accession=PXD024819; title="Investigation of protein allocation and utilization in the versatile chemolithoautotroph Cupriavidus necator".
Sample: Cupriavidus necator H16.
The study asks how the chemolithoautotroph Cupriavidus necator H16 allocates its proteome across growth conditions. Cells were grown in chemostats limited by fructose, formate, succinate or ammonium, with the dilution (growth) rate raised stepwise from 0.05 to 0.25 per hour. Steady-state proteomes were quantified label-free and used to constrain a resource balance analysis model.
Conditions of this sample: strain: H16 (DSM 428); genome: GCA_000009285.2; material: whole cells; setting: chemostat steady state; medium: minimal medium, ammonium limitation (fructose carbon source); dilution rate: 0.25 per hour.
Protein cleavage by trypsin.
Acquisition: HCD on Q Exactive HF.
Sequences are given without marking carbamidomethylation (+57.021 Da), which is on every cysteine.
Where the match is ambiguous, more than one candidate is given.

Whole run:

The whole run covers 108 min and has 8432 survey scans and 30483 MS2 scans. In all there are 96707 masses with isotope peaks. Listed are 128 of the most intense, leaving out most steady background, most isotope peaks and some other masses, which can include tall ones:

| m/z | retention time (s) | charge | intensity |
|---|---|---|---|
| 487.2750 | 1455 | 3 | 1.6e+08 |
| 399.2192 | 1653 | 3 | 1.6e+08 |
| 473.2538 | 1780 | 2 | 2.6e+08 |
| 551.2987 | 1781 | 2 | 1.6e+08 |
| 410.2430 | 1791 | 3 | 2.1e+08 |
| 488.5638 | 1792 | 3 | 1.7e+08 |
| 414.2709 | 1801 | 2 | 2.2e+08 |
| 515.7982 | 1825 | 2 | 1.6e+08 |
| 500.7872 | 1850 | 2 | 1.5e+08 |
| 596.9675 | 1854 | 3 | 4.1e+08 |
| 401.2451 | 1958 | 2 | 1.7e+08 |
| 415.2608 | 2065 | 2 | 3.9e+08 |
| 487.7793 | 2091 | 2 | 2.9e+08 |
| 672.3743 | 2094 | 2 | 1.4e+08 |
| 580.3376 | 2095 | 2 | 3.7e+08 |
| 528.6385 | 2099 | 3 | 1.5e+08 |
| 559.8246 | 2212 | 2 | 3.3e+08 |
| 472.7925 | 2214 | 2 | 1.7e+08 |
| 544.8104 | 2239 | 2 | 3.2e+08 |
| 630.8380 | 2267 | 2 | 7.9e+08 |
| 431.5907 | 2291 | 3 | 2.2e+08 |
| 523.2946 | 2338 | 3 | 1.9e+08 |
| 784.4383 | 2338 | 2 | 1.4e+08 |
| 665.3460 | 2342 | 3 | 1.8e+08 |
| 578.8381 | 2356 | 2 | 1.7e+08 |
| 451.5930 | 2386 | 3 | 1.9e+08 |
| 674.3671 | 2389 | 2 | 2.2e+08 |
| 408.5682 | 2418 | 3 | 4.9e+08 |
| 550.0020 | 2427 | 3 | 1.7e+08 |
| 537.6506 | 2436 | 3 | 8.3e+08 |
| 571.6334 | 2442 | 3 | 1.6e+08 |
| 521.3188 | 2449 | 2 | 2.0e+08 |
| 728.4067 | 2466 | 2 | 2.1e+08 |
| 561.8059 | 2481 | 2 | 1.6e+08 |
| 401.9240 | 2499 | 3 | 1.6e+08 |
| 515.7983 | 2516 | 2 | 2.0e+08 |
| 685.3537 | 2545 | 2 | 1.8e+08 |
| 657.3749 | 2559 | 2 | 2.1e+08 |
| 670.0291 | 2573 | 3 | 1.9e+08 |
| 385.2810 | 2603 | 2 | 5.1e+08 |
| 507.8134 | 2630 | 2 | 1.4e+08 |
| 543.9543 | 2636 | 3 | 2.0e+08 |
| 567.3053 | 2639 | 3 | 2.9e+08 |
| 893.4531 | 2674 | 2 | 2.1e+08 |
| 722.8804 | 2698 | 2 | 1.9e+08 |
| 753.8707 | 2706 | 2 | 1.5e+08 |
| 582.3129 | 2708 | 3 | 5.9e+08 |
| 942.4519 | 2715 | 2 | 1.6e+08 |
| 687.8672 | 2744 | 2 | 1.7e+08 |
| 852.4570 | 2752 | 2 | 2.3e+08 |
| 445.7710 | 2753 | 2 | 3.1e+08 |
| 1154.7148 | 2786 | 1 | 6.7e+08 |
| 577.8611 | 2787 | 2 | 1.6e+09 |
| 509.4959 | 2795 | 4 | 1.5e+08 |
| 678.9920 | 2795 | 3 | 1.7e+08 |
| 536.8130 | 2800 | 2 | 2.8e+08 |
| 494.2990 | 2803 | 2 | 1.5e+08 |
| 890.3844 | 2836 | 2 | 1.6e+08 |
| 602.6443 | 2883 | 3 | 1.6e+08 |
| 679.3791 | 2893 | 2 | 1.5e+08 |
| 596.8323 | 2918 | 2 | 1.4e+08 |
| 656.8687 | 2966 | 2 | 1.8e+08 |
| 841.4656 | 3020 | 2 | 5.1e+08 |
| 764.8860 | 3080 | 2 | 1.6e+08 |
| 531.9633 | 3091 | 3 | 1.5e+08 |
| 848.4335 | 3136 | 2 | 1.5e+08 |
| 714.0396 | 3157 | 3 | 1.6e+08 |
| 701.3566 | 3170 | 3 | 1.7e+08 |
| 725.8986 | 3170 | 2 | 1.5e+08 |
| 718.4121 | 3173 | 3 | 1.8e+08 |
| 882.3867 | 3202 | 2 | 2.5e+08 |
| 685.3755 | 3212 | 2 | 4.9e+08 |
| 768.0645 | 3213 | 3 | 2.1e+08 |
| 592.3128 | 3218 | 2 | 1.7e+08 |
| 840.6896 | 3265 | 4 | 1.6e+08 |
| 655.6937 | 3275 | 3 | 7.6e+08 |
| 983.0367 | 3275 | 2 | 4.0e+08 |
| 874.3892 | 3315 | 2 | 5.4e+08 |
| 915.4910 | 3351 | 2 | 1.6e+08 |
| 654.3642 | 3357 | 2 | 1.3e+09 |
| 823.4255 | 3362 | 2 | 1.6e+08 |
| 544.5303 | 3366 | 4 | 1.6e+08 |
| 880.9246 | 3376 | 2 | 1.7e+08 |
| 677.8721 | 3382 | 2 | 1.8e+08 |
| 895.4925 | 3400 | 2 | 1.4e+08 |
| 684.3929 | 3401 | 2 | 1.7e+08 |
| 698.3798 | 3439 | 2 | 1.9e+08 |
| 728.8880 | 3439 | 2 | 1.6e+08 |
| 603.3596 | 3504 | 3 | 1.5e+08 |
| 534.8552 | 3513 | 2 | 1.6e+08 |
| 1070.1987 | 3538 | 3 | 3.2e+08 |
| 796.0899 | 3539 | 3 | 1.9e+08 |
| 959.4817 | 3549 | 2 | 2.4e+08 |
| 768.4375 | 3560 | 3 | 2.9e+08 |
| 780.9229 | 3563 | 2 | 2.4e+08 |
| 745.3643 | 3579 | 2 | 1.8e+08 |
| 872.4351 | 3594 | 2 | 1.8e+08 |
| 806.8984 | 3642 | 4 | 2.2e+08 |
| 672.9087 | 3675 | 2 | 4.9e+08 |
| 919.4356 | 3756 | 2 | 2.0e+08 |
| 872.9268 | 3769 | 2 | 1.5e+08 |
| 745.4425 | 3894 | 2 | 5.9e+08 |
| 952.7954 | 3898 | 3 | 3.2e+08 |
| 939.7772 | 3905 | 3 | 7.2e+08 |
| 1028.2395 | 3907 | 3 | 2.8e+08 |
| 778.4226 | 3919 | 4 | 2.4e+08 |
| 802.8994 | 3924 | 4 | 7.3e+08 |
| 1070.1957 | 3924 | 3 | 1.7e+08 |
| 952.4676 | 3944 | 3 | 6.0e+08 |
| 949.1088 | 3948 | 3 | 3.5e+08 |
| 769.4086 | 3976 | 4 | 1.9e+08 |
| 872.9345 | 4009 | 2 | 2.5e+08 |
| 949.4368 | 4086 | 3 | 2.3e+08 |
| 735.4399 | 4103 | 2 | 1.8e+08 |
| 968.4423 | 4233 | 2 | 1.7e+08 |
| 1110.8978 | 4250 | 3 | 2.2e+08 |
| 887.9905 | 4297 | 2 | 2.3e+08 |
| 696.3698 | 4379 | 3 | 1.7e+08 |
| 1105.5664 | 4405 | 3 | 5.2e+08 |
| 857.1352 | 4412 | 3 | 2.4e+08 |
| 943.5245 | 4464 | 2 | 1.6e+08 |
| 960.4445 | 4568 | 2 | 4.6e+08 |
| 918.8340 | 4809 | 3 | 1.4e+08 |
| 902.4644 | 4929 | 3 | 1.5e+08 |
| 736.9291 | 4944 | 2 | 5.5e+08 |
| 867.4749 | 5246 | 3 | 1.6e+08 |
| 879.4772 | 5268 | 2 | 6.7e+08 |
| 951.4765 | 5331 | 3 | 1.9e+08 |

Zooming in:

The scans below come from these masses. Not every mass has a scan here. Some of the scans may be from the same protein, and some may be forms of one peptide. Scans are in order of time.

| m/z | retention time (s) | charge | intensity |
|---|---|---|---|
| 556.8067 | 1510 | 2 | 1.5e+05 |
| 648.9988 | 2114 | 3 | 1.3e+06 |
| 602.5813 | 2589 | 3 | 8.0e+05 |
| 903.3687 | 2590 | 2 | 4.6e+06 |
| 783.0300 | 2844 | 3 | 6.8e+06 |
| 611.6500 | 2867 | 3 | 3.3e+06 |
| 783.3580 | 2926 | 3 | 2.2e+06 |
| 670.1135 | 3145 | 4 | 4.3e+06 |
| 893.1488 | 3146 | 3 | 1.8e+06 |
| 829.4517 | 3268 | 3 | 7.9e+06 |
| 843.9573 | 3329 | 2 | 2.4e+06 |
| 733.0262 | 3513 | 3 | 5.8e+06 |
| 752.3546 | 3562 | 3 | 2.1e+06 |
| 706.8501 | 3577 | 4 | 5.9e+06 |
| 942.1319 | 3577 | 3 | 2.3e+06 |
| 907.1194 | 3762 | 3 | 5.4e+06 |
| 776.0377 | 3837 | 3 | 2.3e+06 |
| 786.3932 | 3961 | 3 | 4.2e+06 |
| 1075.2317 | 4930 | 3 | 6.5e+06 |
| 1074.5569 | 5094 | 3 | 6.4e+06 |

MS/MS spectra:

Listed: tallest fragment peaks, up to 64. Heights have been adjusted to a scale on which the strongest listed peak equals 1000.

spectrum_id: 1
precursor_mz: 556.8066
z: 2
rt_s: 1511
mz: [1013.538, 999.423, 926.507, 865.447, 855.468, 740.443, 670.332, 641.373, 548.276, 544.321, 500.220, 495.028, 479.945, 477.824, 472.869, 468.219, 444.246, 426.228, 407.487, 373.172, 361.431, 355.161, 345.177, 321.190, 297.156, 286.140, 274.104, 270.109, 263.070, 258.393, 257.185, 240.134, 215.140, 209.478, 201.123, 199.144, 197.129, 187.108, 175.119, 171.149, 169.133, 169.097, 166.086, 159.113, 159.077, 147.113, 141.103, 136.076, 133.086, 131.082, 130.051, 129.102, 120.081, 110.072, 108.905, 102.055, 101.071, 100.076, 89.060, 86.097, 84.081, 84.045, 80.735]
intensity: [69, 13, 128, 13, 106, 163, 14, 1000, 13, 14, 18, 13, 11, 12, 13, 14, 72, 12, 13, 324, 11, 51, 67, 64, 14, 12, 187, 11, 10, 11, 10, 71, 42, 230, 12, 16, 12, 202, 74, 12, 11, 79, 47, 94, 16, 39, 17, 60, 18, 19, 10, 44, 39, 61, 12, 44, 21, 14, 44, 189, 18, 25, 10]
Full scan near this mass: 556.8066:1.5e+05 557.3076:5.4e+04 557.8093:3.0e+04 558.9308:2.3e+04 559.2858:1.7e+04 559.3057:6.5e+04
Call: VSADVPAQAVR
Posterior probability: 99%
Fragment matches:
mz,ion
84.05,immonium Q-NH3
101.07,immonium Q
131.08,internal SA-CO
159.08,internal SA
159.11,a2+
169.10,b2-H2O+
169.13,internal VP-CO
175.12,y1+
187.11,b2+
197.13,internal VP
240.13,b3-H2O+
274.10,internal SAD
286.14,internal ADV
297.16,internal PAQ
321.19,y6++
345.18,a4+
355.16,b4-H2O+
373.17,b4+
544.32,y5+
641.37,y6+
740.44,y7+
855.47,y8+
926.51,y9+
1013.54,y10+

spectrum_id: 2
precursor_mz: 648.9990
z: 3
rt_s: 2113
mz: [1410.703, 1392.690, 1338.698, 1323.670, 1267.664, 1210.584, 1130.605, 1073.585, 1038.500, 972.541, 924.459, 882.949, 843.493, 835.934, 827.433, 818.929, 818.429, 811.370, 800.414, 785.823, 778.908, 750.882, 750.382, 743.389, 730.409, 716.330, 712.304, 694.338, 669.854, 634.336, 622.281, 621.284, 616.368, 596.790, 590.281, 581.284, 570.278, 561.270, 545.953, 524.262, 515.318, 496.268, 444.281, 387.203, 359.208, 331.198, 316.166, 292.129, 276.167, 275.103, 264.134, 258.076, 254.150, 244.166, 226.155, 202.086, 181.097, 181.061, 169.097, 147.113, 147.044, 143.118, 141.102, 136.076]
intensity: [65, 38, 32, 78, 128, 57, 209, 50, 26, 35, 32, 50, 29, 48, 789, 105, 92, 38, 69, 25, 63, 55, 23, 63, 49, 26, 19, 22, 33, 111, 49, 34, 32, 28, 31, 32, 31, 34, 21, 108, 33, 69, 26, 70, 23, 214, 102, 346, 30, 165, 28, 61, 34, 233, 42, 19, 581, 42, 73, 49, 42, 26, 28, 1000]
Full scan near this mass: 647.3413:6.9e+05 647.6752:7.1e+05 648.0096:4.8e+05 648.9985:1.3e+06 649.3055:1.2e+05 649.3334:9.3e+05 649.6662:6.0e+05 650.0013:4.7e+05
Call: YQPAFAHGTELNTAISPK
Posterior probability: 99%
Fragment matches:
mz,ion
136.08,immonium Y
141.10,internal PA-CO
147.11,y1+
169.10,internal PA
226.16,y2-H2O+
244.17,y2+
264.13,a2+
275.10,b2-NH3+
292.13,b2+
316.17,internal PAF
331.20,y3+
387.20,internal PAFA
444.28,y4+
515.32,y5+
524.26,internal PAFAH
581.28,internal PAFAHG
616.37,y6+
634.34,y12++
669.85,y13++
730.41,y7+
743.39,y14++
778.91,y15++
818.43,y16-H2O++
818.93,y16-H2O++ isotope
827.43,y16++
843.49,y8+
882.95,y17-NH3++
972.54,y9+
1073.59,y10+
1130.61,y11+
1267.66,y12+
1338.70,y13+

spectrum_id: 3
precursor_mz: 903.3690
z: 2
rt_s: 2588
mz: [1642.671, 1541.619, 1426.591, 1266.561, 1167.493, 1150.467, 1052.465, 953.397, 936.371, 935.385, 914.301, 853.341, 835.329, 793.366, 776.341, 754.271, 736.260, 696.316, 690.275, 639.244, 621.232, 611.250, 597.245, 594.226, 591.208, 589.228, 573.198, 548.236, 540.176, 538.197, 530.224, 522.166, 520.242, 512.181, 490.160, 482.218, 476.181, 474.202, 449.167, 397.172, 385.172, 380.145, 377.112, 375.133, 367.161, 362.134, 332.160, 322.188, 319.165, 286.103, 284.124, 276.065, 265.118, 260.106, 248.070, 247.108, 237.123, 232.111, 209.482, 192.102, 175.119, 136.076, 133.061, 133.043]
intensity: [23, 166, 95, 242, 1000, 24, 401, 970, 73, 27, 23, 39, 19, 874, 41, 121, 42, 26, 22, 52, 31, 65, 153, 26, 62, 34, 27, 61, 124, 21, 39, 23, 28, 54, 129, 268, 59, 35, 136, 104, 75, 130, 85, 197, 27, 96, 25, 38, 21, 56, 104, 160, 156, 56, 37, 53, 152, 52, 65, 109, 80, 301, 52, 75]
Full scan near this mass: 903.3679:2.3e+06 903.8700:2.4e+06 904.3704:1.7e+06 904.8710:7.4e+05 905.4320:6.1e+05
Call: YTDCVDVCPVDCFR
Posterior probability: 99%
Fragment matches:
mz,ion
133.04,immonium C(cam)
136.08,immonium Y
175.12,y1+
232.11,internal CV-CO
237.12,a2+
247.11,b2-H2O+
248.07,internal DC-CO
260.11,internal CV
265.12,b2+
276.07,internal DC
322.19,y2+
362.13,b3-H2O+
375.13,internal DCV
377.11,internal TDC
380.15,b3+
474.20,internal CVDV
476.18,internal TDCV
482.22,y3+
490.16,internal DCVD
512.18,a4+
522.17,b4-H2O+
540.18,b4+
597.25,y4+
611.25,a5+
621.23,b5-H2O+
639.24,b5+
696.32,y5+
736.26,b6-H2O+
754.27,b6+
776.34,y6-NH3+
793.37,y6+
835.33,b7-H2O+
853.34,b7+
935.39,y7-H2O+
936.37,y7-NH3+
953.40,y7+
1052.47,y8+
1150.47,y9-NH3+
1167.49,y9+
1266.56,y10+
1426.59,y11+
1541.62,y12+
1642.67,y13+

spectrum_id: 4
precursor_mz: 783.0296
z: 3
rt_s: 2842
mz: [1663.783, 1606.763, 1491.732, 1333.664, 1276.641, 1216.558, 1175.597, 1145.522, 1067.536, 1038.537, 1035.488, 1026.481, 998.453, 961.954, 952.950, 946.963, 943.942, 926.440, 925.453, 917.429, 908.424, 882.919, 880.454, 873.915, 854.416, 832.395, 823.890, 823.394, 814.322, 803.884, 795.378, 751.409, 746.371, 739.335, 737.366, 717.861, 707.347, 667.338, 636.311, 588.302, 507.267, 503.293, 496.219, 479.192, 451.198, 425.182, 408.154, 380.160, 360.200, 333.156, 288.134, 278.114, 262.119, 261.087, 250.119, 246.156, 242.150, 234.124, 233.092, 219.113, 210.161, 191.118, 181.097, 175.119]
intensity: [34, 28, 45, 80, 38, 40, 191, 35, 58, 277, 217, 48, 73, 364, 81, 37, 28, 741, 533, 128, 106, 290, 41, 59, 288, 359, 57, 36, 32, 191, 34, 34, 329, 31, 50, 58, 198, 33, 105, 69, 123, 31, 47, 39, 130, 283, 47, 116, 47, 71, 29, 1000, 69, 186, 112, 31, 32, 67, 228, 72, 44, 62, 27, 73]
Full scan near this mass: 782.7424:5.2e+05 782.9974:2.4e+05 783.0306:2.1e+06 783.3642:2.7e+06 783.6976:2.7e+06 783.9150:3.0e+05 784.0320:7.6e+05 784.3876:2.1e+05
Call: YNFASTGN[Deamidated]GTGTHLAFAEFNAR
Posterior probability: 99%
Fragment matches:
mz,ion
175.12,y1+
191.12,internal FA-CO
219.11,internal FA
234.12,internal NF-CO
246.16,y2+
250.12,a2+
261.09,b2-NH3+
262.12,internal NF
278.11,b2+
333.16,internal NFA
360.20,y3+
408.15,b3-NH3+
425.18,b3+
479.19,b4-NH3+
496.22,b4+
507.27,y4+
588.30,y10++
636.31,y5+
667.34,y12++
707.35,y6+
717.86,y13++
737.37,y14-H2O++
746.37,y14++
795.38,y15-NH3++
803.88,y15++
823.39,y16-H2O++
823.89,y16-NH3++
832.40,y16++
854.42,y7+
873.92,y17-H2O++
882.92,y17++
908.42,y8-NH3+
917.43,y18-H2O++
925.45,y8+
926.44,y18++
952.95,y19-H2O++
961.95,y19++
1026.48,y20-H2O++
1035.49,y20++
1038.54,y9+
1175.60,y10+
1276.64,y11+
1333.66,y12+
1491.73,y14+
1606.76,y15+
1663.78,y16+

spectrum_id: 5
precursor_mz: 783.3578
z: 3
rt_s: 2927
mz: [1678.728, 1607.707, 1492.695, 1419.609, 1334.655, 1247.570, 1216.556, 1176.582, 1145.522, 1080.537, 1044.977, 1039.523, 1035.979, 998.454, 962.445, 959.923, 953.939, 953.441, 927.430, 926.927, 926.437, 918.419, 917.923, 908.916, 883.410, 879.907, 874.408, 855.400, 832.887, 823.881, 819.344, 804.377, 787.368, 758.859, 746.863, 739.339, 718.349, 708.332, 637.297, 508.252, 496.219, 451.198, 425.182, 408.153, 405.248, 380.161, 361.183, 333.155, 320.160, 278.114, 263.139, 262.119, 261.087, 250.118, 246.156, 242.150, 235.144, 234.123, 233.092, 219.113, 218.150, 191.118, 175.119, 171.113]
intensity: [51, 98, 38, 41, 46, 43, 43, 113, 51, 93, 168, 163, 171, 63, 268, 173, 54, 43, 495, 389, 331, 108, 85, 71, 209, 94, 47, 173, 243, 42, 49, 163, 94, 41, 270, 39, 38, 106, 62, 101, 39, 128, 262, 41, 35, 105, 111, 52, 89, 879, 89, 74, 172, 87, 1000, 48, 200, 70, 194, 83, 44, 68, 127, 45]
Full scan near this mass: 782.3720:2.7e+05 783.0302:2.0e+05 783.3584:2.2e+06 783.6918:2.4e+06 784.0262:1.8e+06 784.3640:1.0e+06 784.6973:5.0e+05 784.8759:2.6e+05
Compared with scan 4, this peptide measures about 0.98 Da heavier. The peaks in common include that scan's b2+, b3+, b4+, y1+ and y2+. Shifted by that mass: that scan's y3+ to 361.18, y4+ to 508.25, y5+ to 637.30, y6+ to 708.33, y7+ to 855.40.
Call: YNFASTGN[Deamidated]GTGTHLAFAEFN[Deamidated]AR
Posterior probability: 99%
Fragment matches:
mz,ion
175.12,y1+
191.12,internal FA-CO
219.11,internal FA
234.12,internal NF-CO
246.16,y2+
250.12,a2+
261.09,b2-NH3+
262.12,internal NF
278.11,b2+
333.16,internal NFA
361.18,y3+
408.15,b3-NH3+
425.18,b3+
496.22,b4+
508.25,y4+
637.30,y5+
708.33,y6+
718.35,y13++
746.86,y14++
804.38,y15++
823.88,y16-H2O++
832.89,y16++
855.40,y7+
874.41,y17-H2O++
883.41,y17++
917.92,y18-H2O++
918.42,y18-NH3++
926.44,y8+
926.93,y18++
927.43,y18++ isotope
953.44,y19-H2O++
953.94,y19-NH3++
962.45,y19++
1035.98,y20++
1039.52,y9+
1176.58,y10+
1334.66,y12+

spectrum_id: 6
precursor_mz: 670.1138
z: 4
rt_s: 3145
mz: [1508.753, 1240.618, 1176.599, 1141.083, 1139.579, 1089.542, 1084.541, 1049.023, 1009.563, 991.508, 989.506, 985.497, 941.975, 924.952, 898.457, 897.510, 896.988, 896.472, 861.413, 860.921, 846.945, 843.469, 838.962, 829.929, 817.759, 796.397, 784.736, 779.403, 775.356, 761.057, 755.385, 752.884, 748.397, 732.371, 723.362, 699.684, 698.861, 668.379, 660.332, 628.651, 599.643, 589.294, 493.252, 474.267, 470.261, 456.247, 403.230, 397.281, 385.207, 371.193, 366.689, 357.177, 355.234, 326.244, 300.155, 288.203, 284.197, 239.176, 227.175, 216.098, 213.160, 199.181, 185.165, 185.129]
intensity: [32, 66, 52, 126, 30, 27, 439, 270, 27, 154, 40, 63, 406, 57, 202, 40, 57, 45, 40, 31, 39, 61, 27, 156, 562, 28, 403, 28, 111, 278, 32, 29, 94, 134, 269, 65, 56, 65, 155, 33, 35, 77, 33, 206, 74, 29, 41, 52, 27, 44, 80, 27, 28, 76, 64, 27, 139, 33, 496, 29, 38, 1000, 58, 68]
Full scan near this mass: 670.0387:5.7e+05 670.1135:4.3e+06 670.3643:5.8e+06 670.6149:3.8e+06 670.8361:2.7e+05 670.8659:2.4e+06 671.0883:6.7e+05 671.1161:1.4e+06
Call: LIVAIADVSHYVRPGTPLDADALDR
Posterior probability: 99%
Fragment matches:
mz,ion
185.13,internal AI
185.17,internal IV-CO
199.18,a2+
213.16,internal IV
227.18,b2+
284.20,internal IVA
300.16,internal IAD
326.24,b3+
355.23,internal VAIA
371.19,internal AIAD
397.28,b4+
403.23,y3+
474.27,y4+
493.25,y9++
589.29,y5+
660.33,y6+
698.86,y13++
699.68,y19+++
723.36,y20+++
748.40,y14++
761.06,y21+++
775.36,y7+
784.74,y22+++
817.76,y23+++
829.93,y15++
898.46,y16++
941.98,y17++
985.50,y9+
991.51,y18++
1009.56,b19++
1049.02,y19++
1084.54,y20++
1141.08,y21++
1176.60,y22++
1240.62,y12+

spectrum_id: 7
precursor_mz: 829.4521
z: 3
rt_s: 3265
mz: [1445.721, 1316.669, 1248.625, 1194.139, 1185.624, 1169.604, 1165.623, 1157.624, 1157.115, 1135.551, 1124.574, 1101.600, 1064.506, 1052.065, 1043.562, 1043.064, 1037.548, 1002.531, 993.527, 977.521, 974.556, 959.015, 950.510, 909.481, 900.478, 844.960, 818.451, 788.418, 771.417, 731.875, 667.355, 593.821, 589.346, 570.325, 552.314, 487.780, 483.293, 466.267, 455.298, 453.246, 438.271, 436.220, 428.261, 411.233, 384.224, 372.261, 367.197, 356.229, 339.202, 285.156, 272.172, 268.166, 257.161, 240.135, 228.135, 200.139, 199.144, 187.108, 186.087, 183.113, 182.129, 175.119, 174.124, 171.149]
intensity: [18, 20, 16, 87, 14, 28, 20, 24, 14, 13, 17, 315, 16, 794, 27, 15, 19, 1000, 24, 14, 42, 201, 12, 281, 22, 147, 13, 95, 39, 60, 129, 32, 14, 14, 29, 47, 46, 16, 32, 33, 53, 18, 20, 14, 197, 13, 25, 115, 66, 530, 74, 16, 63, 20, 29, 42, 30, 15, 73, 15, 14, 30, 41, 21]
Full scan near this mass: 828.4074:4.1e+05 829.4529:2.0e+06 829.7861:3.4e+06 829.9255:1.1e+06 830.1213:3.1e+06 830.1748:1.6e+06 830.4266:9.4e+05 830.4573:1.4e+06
Call: VGQVVSVELIEFPDRYVQPVGR
Posterior probability: 99%
Fragment matches:
mz,ion
171.15,internal VV-CO
175.12,y1+
186.09,internal GQ
187.11,internal VS
199.14,internal VV
200.14,internal QV-CO
228.14,internal QV
257.16,a3+
285.16,b3+
356.23,a4+
367.20,b4-NH3+
384.22,b4+
411.23,y4-NH3+
428.26,y4+
455.30,a5+
466.27,b5-NH3+
483.29,b5+
487.78,y8++
552.31,b6-H2O+
570.33,b6+
593.82,y10++
667.36,y11++
731.88,y12++
788.42,y13++
818.45,y7+
844.96,y14++
900.48,y15-H2O++
909.48,y15++
950.51,y16-NH3++
959.02,y16++
974.56,y8+
993.53,y17-H2O++
1002.53,y17++
1043.06,y18-H2O++
1043.56,y18-H2O++ isotope
1052.07,y18++
1101.60,y19++
1157.12,y20-NH3++
1157.62,y20-NH3++ isotope
1165.62,y20++
1169.60,y10-NH3+
1185.62,y21-NH3++
1194.14,y21++
1316.67,y11-NH3+
1445.72,y12-NH3+

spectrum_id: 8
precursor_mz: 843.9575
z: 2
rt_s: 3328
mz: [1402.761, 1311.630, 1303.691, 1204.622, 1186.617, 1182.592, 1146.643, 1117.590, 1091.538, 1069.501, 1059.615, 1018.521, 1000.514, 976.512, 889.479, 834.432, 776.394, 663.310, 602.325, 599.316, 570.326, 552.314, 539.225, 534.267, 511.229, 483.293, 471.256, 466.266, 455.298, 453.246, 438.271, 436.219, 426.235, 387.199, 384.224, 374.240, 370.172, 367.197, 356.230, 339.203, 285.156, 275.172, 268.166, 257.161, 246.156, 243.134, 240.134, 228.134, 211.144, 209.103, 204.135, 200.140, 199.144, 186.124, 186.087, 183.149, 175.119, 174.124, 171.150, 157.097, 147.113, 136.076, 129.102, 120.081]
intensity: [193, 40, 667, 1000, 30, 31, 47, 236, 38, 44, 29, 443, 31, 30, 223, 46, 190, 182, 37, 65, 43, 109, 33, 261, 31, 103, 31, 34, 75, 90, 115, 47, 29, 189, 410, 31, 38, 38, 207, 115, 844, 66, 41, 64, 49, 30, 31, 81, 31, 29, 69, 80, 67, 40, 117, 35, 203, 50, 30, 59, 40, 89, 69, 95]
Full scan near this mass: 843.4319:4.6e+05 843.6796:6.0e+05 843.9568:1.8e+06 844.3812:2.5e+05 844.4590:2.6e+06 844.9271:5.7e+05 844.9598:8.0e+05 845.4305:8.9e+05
Against scan 7, the neutral mass is about 799.43 Da lighter. Shared peaks include that scan's b3+, b4+, b5+, b6+ and y1+.
Call: VGQVVSVELIEFPDR
Posterior probability: 99%
Fragment matches:
mz,ion
120.08,immonium F
129.10,a2+
157.10,b2+
171.15,internal VV-CO
175.12,y1+
186.09,internal GQ
199.14,internal VV
200.14,internal QV-CO
228.13,internal QV
243.13,internal EL
257.16,a3+
285.16,b3+
356.23,a4+
367.20,b4-NH3+
370.17,y3-NH3+
384.22,b4+
387.20,y3+
455.30,a5+
466.27,b5-NH3+
483.29,b5+
534.27,y4+
552.31,b6-H2O+
570.33,b6+
663.31,y5+
776.39,y6+
889.48,y7+
1000.51,y8-H2O+
1018.52,y8+
1117.59,y9+
1186.62,y10-H2O+
1204.62,y10+
1303.69,y11+
1402.76,y12+

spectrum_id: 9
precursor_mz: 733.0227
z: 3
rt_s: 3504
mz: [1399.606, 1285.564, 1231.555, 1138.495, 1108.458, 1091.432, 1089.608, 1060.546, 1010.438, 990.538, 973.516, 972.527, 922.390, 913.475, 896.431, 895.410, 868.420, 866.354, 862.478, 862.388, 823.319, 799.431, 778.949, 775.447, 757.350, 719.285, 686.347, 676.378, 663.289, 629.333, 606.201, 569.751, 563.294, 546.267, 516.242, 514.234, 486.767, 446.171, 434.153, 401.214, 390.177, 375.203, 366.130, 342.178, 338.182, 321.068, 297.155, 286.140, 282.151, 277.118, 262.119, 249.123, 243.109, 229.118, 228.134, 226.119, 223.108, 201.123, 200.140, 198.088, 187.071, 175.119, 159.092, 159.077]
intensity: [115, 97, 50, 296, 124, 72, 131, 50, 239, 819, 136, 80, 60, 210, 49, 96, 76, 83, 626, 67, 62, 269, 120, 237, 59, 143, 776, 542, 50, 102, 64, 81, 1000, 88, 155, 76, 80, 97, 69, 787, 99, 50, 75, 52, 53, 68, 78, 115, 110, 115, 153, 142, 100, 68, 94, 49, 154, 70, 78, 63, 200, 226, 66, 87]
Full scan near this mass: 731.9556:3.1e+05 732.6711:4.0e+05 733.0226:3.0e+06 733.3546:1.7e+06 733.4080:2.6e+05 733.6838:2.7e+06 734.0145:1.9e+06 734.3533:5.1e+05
Call: GEVCCIFNQVQSVLPQYR
Posterior probability: 99%
Fragment matches:
mz,ion
159.08,a2+
175.12,y1+
187.07,b2+
200.14,internal QV-CO
201.12,internal EV-CO
226.12,internal PQ
228.13,internal QV
229.12,internal EV
243.11,internal NQ
262.12,internal FN
282.15,y4++
286.14,b3+
321.07,internal CC
338.18,y2+
342.18,internal NQV
375.20,internal IFN
390.18,internal FNQ
434.15,internal CCI
446.17,b4+
486.77,y8-H2O++
546.27,y4-NH3+
563.29,y4+
606.20,b5+
676.38,y5+
719.29,b6+
775.45,y6+
862.48,y7+
866.35,b7+
972.53,y8-H2O+
973.52,y8-NH3+
990.54,y8+
1089.61,y9+
1091.43,b9-NH3+
1108.46,b9+

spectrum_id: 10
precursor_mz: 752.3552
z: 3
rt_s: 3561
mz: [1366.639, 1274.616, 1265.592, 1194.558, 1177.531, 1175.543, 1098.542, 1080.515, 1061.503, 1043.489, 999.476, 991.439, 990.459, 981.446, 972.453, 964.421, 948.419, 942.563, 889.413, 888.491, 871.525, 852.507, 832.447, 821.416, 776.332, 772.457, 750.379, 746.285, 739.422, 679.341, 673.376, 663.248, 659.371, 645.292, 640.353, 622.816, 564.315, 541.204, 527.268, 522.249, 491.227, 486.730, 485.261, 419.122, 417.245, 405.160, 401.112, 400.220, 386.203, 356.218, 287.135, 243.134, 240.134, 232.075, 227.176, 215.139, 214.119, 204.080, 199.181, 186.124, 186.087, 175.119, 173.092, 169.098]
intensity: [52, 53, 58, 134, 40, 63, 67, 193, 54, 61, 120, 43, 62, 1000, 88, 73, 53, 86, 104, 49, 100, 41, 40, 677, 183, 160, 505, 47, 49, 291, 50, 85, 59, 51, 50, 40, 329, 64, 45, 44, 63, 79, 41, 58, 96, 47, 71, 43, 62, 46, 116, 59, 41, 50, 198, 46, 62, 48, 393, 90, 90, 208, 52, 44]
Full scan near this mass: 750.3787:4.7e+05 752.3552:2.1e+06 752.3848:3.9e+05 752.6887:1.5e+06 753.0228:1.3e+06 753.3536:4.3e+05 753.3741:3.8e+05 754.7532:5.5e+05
Call: LIEECMLTANVCAADFLER
Posterior probability: 99%
Fragment matches:
mz,ion
173.09,internal TA
175.12,y1+
186.09,internal AN
186.12,internal NV-CO
199.18,a2+
204.08,internal CA-CO
214.12,internal NV
215.14,internal LT
227.18,b2+
232.08,internal CA
243.13,internal IE
287.14,y2-NH3+
356.22,b3+
386.20,internal TANV
400.22,y3-NH3+
401.11,internal EEC-H2O
405.16,internal CML
417.25,y3+
419.12,internal EEC
485.26,b4+
491.23,y8++
564.32,y4+
645.29,b5+
679.34,y5+
750.38,y6+
776.33,b6+
821.42,y7+
889.41,b7+
964.42,y8-NH3+
972.45,b8-H2O+
981.45,y8+
990.46,b8+
1043.49,b9-H2O+
1061.50,b9+
1080.52,y9+
1175.54,b10+
1177.53,y10-NH3+
1194.56,y10+
1265.59,y11+
1274.62,b11+
1366.64,y12+

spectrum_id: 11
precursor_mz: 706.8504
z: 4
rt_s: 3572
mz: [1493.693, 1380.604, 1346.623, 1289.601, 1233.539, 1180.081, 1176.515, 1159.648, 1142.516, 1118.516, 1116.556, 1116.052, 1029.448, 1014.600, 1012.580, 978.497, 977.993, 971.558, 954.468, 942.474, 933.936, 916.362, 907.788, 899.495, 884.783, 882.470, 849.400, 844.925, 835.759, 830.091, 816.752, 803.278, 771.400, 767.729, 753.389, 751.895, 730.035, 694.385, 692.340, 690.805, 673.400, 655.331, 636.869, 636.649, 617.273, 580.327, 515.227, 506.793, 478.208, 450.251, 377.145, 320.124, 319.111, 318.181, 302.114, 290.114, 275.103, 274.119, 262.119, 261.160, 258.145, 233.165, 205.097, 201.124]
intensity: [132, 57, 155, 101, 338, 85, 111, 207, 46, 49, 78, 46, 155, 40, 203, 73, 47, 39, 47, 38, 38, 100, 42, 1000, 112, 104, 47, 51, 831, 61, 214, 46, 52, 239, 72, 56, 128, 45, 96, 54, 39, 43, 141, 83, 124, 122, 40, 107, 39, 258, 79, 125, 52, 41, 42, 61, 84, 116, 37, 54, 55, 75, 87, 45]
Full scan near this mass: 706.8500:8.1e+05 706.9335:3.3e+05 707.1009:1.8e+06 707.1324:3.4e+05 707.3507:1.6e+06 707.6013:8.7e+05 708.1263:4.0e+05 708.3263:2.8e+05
Call: DGFGFLIRDDGEDDIFLPERELQK
Posterior probability: 99%
Fragment matches:
mz,ion
205.10,internal GF
233.17,internal FL-CO
258.15,y2-NH3+
261.16,internal FL
262.12,internal GFG
302.11,b3-H2O+
318.18,internal GFL
320.12,b3+
377.15,b4+
450.25,y7++
506.79,y8++
580.33,y9++
636.87,y10++
673.40,y5+
692.34,y17+++
694.39,y11++
730.04,y18+++
751.90,y12++
753.39,internal PERELQ
767.73,y19+++
816.75,y20+++
835.76,y21+++
844.93,y14++
882.47,y7-NH3+
884.78,y22+++
899.50,y7+
1012.58,y8+
1159.65,y9+

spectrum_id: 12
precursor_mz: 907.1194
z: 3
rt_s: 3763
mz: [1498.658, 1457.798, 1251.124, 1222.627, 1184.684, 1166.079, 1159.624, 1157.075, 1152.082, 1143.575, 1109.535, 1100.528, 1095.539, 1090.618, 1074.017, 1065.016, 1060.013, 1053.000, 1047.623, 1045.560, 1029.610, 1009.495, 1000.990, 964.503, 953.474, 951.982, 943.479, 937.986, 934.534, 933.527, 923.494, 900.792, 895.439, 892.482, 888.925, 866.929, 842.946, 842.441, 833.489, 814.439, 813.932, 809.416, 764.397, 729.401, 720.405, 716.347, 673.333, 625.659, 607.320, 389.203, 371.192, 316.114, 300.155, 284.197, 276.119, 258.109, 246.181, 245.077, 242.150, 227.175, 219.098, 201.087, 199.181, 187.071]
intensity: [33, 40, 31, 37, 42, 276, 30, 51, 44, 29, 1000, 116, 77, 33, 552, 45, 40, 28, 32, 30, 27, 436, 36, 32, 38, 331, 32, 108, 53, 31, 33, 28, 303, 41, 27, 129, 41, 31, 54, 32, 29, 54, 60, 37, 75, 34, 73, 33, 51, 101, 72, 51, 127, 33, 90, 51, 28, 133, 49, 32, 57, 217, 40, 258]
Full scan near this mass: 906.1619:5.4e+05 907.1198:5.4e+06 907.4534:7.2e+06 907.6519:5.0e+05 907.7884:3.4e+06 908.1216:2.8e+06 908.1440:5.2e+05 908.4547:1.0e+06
Call: IQEVHLLTLHCLCDGIDEALLGEA
Posterior probability: 99%
Fragment matches:
mz,ion
187.07,internal GE
199.18,internal LL-CO
201.09,y2-H2O+
219.10,y2+
227.18,internal LL
242.15,b2+
245.08,internal DE
258.11,y3-H2O+
276.12,y3+
284.20,internal LLG
300.16,internal LGE
316.11,internal DEA
371.19,b3+
389.20,y4+
607.32,b5+
720.41,b6+
729.40,b12++
809.42,b13++
833.49,b7+
866.93,b14++
895.44,b15++
934.53,b8+
951.98,b16++
1000.99,b17-NH3++
1009.50,b17++
1029.61,b9-H2O+
1047.62,b9+
1065.02,b18-H2O++
1074.02,b18++
1100.53,b19-H2O++
1109.54,b19++
1157.08,b20-H2O++
1166.08,b20++
1184.68,b10+
1222.63,b21++
1251.12,b22++
1457.80,b12+

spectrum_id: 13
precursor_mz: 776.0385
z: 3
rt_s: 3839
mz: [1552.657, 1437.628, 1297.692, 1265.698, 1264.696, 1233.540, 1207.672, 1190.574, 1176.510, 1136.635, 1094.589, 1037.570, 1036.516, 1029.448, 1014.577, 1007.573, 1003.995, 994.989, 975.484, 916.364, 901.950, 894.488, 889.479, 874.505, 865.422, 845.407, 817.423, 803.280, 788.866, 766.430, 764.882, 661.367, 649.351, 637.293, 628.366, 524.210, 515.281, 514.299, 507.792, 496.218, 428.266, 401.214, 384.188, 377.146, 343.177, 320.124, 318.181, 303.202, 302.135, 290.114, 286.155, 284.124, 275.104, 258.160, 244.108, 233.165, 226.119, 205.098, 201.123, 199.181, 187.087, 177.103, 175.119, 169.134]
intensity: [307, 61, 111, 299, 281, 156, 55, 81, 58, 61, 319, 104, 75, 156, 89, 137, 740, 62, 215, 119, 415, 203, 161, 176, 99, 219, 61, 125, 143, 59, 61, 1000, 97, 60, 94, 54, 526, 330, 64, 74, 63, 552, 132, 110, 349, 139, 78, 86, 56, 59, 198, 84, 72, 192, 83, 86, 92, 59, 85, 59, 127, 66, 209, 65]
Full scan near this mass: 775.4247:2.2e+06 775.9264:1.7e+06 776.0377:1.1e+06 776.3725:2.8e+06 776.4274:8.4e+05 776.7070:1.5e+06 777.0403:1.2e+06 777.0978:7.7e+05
Against scan 11, the neutral mass is about 498.28 Da lighter. Shared peaks include that scan's b3+ and b4+. Moved by the same mass: scan 11's y5+ to 175.12 (y1+ here), y7+ to 401.21 (y3+ here), y8+ to 514.30 (y4+ here), y9+ to 661.37 (y5+ here).
Call: DGFGFLIRDDGEDDIFLPER
Posterior probability: 99%
Fragment matches:
mz,ion
175.12,y1+
177.10,internal GF-CO
205.10,internal GF
318.18,internal GFL
320.12,b3+
377.15,b4+
384.19,y3-NH3+
401.21,y3+
496.22,a5+
514.30,y4+
524.21,b5+
637.29,b6+
661.37,y5+
788.87,y13++
845.41,y14++
889.48,y7+
901.95,y15++
975.48,y16++
994.99,y17-H2O++
1004.00,y17++
1190.57,y10+
1437.63,b13+
1552.66,b14+

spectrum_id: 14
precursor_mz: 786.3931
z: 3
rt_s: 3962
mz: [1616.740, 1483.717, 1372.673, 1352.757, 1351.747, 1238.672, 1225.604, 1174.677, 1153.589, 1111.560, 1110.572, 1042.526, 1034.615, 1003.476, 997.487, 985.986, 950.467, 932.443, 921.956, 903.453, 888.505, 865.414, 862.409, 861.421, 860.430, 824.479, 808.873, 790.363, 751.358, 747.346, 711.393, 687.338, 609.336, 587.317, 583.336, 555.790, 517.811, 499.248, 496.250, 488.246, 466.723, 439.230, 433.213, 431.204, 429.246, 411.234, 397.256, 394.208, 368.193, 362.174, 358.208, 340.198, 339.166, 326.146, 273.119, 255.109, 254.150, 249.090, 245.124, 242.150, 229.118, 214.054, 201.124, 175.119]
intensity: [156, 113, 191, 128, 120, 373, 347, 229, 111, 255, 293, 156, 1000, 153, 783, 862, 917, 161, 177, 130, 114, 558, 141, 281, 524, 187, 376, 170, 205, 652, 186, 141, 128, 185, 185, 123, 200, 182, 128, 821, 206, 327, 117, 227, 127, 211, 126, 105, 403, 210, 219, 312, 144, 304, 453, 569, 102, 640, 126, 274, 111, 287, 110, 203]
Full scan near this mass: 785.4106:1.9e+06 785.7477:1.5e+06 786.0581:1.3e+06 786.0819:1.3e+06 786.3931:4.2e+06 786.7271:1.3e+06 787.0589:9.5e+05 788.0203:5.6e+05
Call: GGGTIAGLLDEFDIHLCVPSER as its M+1 isotope
Posterior probability: 99%
Fragment matches:
mz,ion
175.12,y1+
201.12,internal LD-CO
229.12,internal LD
242.15,internal IAG
245.12,a4+
255.11,b4-H2O+
273.12,b4+
368.19,b5-H2O+
439.23,b6-H2O+
488.25,y4+
496.25,b7-H2O+
499.25,y8++
555.79,y9++
587.32,y5+
609.34,b8-H2O+
747.35,y6+
751.36,y12++
808.87,y13++
860.43,y7+
865.41,y14++
921.96,y15++
950.47,y16++
985.99,y17++
997.49,y8+
1042.53,y18++
1110.57,y9+
1225.60,y10+
1372.67,y11+
1616.74,y13+

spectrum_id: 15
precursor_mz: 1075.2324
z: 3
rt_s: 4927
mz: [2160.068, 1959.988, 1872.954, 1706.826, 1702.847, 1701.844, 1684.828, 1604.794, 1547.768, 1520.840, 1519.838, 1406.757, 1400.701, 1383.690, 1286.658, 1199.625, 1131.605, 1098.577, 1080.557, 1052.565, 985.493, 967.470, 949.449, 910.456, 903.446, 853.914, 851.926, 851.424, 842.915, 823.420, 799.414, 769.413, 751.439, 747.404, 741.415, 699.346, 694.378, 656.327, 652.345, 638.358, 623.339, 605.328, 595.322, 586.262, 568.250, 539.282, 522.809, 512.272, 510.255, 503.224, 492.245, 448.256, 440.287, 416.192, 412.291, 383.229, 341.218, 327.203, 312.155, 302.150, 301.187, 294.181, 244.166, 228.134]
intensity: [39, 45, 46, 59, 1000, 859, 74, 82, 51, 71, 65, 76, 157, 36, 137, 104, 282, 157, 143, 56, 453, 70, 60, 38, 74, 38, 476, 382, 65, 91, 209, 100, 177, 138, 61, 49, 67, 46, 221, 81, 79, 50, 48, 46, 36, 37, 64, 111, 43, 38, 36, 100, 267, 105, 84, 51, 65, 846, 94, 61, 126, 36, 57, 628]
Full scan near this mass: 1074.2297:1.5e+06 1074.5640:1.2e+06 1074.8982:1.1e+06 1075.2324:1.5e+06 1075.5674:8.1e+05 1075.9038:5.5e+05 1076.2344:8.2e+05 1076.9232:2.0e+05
Call: VQVIPDVPTIAESGLPGFNSTIWFGFFGPK as its M+3 isotope
Posterior probability: 99%
Fragment matches:
mz,ion
228.13,b2+
244.17,y2+
301.19,y3+
302.15,internal PGF
312.16,internal PDV
327.20,b3+
341.22,internal QVI
383.23,internal PTIA
412.29,a4+
416.19,internal PGFN
440.29,b4+
448.26,y4+
503.22,internal PGFNS
510.26,internal PDVPT
512.27,internal PTIAE
595.32,y5+
623.34,internal PDVPTI
652.35,y6+
751.44,b7+
799.41,y7+
842.92,y15-NH3++
851.42,y15++
851.93,y15++ isotope
985.49,y8+
1098.58,y9+
1199.63,y10+
1286.66,y11+
1400.70,y12+
1406.76,b14+
1519.84,b15+
1520.84,b15+ isotope
1547.77,y13+
1604.79,y14+
1684.83,y15-NH3+
1701.84,y15+
1702.85,y15+ isotope

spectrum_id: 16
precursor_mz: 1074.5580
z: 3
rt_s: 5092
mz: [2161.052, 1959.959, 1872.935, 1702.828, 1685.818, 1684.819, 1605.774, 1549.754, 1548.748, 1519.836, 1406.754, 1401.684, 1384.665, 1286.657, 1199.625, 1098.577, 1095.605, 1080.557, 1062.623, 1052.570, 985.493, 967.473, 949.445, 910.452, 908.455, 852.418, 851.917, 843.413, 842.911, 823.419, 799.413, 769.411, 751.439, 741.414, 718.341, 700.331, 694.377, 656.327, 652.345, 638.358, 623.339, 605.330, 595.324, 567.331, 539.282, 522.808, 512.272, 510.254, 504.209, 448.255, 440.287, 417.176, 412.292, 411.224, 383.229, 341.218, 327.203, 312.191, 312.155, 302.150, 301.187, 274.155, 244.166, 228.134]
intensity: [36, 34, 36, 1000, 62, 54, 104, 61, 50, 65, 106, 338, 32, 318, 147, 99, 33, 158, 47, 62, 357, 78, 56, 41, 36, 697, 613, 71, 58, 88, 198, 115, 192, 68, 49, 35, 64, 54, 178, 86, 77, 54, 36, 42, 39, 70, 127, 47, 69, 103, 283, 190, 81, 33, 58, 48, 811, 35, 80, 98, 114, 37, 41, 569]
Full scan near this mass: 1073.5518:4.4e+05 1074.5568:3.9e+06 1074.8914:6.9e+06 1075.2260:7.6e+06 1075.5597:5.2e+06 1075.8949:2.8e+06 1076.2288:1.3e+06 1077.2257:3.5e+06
Call: VQVIPDVPTIAESGLPGFN[Deamidated]STIWFGFFGPK
Posterior probability: 99%
Fragment matches:
mz,ion
228.13,b2+
244.17,y2+
301.19,y3+
302.15,internal PGF
312.16,internal PDV
312.19,internal PTI
327.20,b3+
341.22,internal QVI
383.23,internal PTIA
412.29,a4+
417.18,internal PGFN[Deamidated]
440.29,b4+
448.26,y4+
504.21,internal PGFN[Deamidated]S
510.25,internal PDVPT
512.27,internal PTIAE
595.32,y5+
623.34,internal PDVPTI
652.35,y6+
751.44,b7+
799.41,y7+
842.91,y15-H2O++
843.41,y15-H2O++ isotope
851.92,y15++
852.42,y15++ isotope
908.46,y16++
985.49,y8+
1062.62,b10+
1098.58,y9+
1199.63,y10+
1286.66,y11+
1384.67,y12-NH3+
1401.68,y12+
1406.75,b14+
1519.84,b15+
1548.75,y13+
1549.75,y13+ isotope
1605.77,y14+
1684.82,y15-H2O+
1685.82,y15-H2O+ isotope
1702.83,y15+
1872.94,y17+
1959.96,y18+

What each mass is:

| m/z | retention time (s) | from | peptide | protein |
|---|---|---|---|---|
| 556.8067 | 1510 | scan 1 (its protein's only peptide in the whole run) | VSADVPAQAVR | copZ (rests on one peptide) |
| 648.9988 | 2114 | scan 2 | YQPAFAHGTELNTAISPK | vacB |
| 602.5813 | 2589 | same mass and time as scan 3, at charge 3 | YTDCVDVCPVDCFR | Ferredoxin (Q0K8J7) |
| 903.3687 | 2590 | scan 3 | YTDCVDVCPVDCFR | Ferredoxin (Q0K8J7) |
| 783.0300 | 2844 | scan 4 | YNFASTGN[Deamidated]GTGTHLAFAEFNAR | Probable extra-cytoplasmic solute receptor (Q0KE59) |
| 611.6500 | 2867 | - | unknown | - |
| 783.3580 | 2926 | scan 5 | YNFASTGN[Deamidated]GTGTHLAFAEFN[Deamidated]AR | Probable extra-cytoplasmic solute receptor (Q0KE59) |
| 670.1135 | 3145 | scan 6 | LIVAIADVSHYVRPGTPLDADALDR | vacB |
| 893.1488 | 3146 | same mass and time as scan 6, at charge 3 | LIVAIADVSHYVRPGTPLDADALDR | vacB |
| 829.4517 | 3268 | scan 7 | VGQVVSVELIEFPDRYVQPVGR | vacB |
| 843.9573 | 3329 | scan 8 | VGQVVSVELIEFPDR | vacB |
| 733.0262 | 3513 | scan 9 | GEVCCIFNQVQSVLPQYR | Probable extra-cytoplasmic solute receptor (Q0KE59) |
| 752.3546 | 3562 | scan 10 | LIEECMLTANVCAADFLER | vacB |
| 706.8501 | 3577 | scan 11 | DGFGFLIRDDGEDDIFLPERELQK | vacB |
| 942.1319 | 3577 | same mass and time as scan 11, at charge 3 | DGFGFLIRDDGEDDIFLPERELQK | vacB |
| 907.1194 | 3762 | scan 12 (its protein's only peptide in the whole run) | IQEVHLLTLHCLCDGIDEALLGEA | gmhA2 (rests on one peptide) |
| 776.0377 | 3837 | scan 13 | DGFGFLIRDDGEDDIFLPER | vacB |
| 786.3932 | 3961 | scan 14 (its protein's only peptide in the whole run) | GGGTIAGLLDEFDIHLCVPSER as its M+1 isotope | gmhA2 (rests on one peptide) |
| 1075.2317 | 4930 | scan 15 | VQVIPDVPTIAESGLPGFNSTIWFGFFGPK as its M+3 isotope | Probable extra-cytoplasmic solute receptor (Q0KE59) |
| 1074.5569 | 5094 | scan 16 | VQVIPDVPTIAESGLPGFN[Deamidated]STIWFGFFGPK | Probable extra-cytoplasmic solute receptor (Q0KE59) |

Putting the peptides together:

- Scans 2, 6, 7, 8, 10, 11 and 13: 7 peptides of Ribonuclease R (vacB, Q0K976). These scans cover residues 125-148, 219-240, 329-353, 493-511 and 626-643 of its 909 residues.
- Scans 4, 5, 9, 15 and 16: 3 peptides of Probable extra-cytoplasmic solute receptor (H16_A0563, Q0KE59). These scans cover residues 169-190, 213-230 and 245-274 of its 339 residues.
- Scans 12 and 14: 2 peptides of Phosphoheptose isomerase (gmhA2, Q0K5T5). These scans cover residues 147-168 and 172-195 of its 195 residues.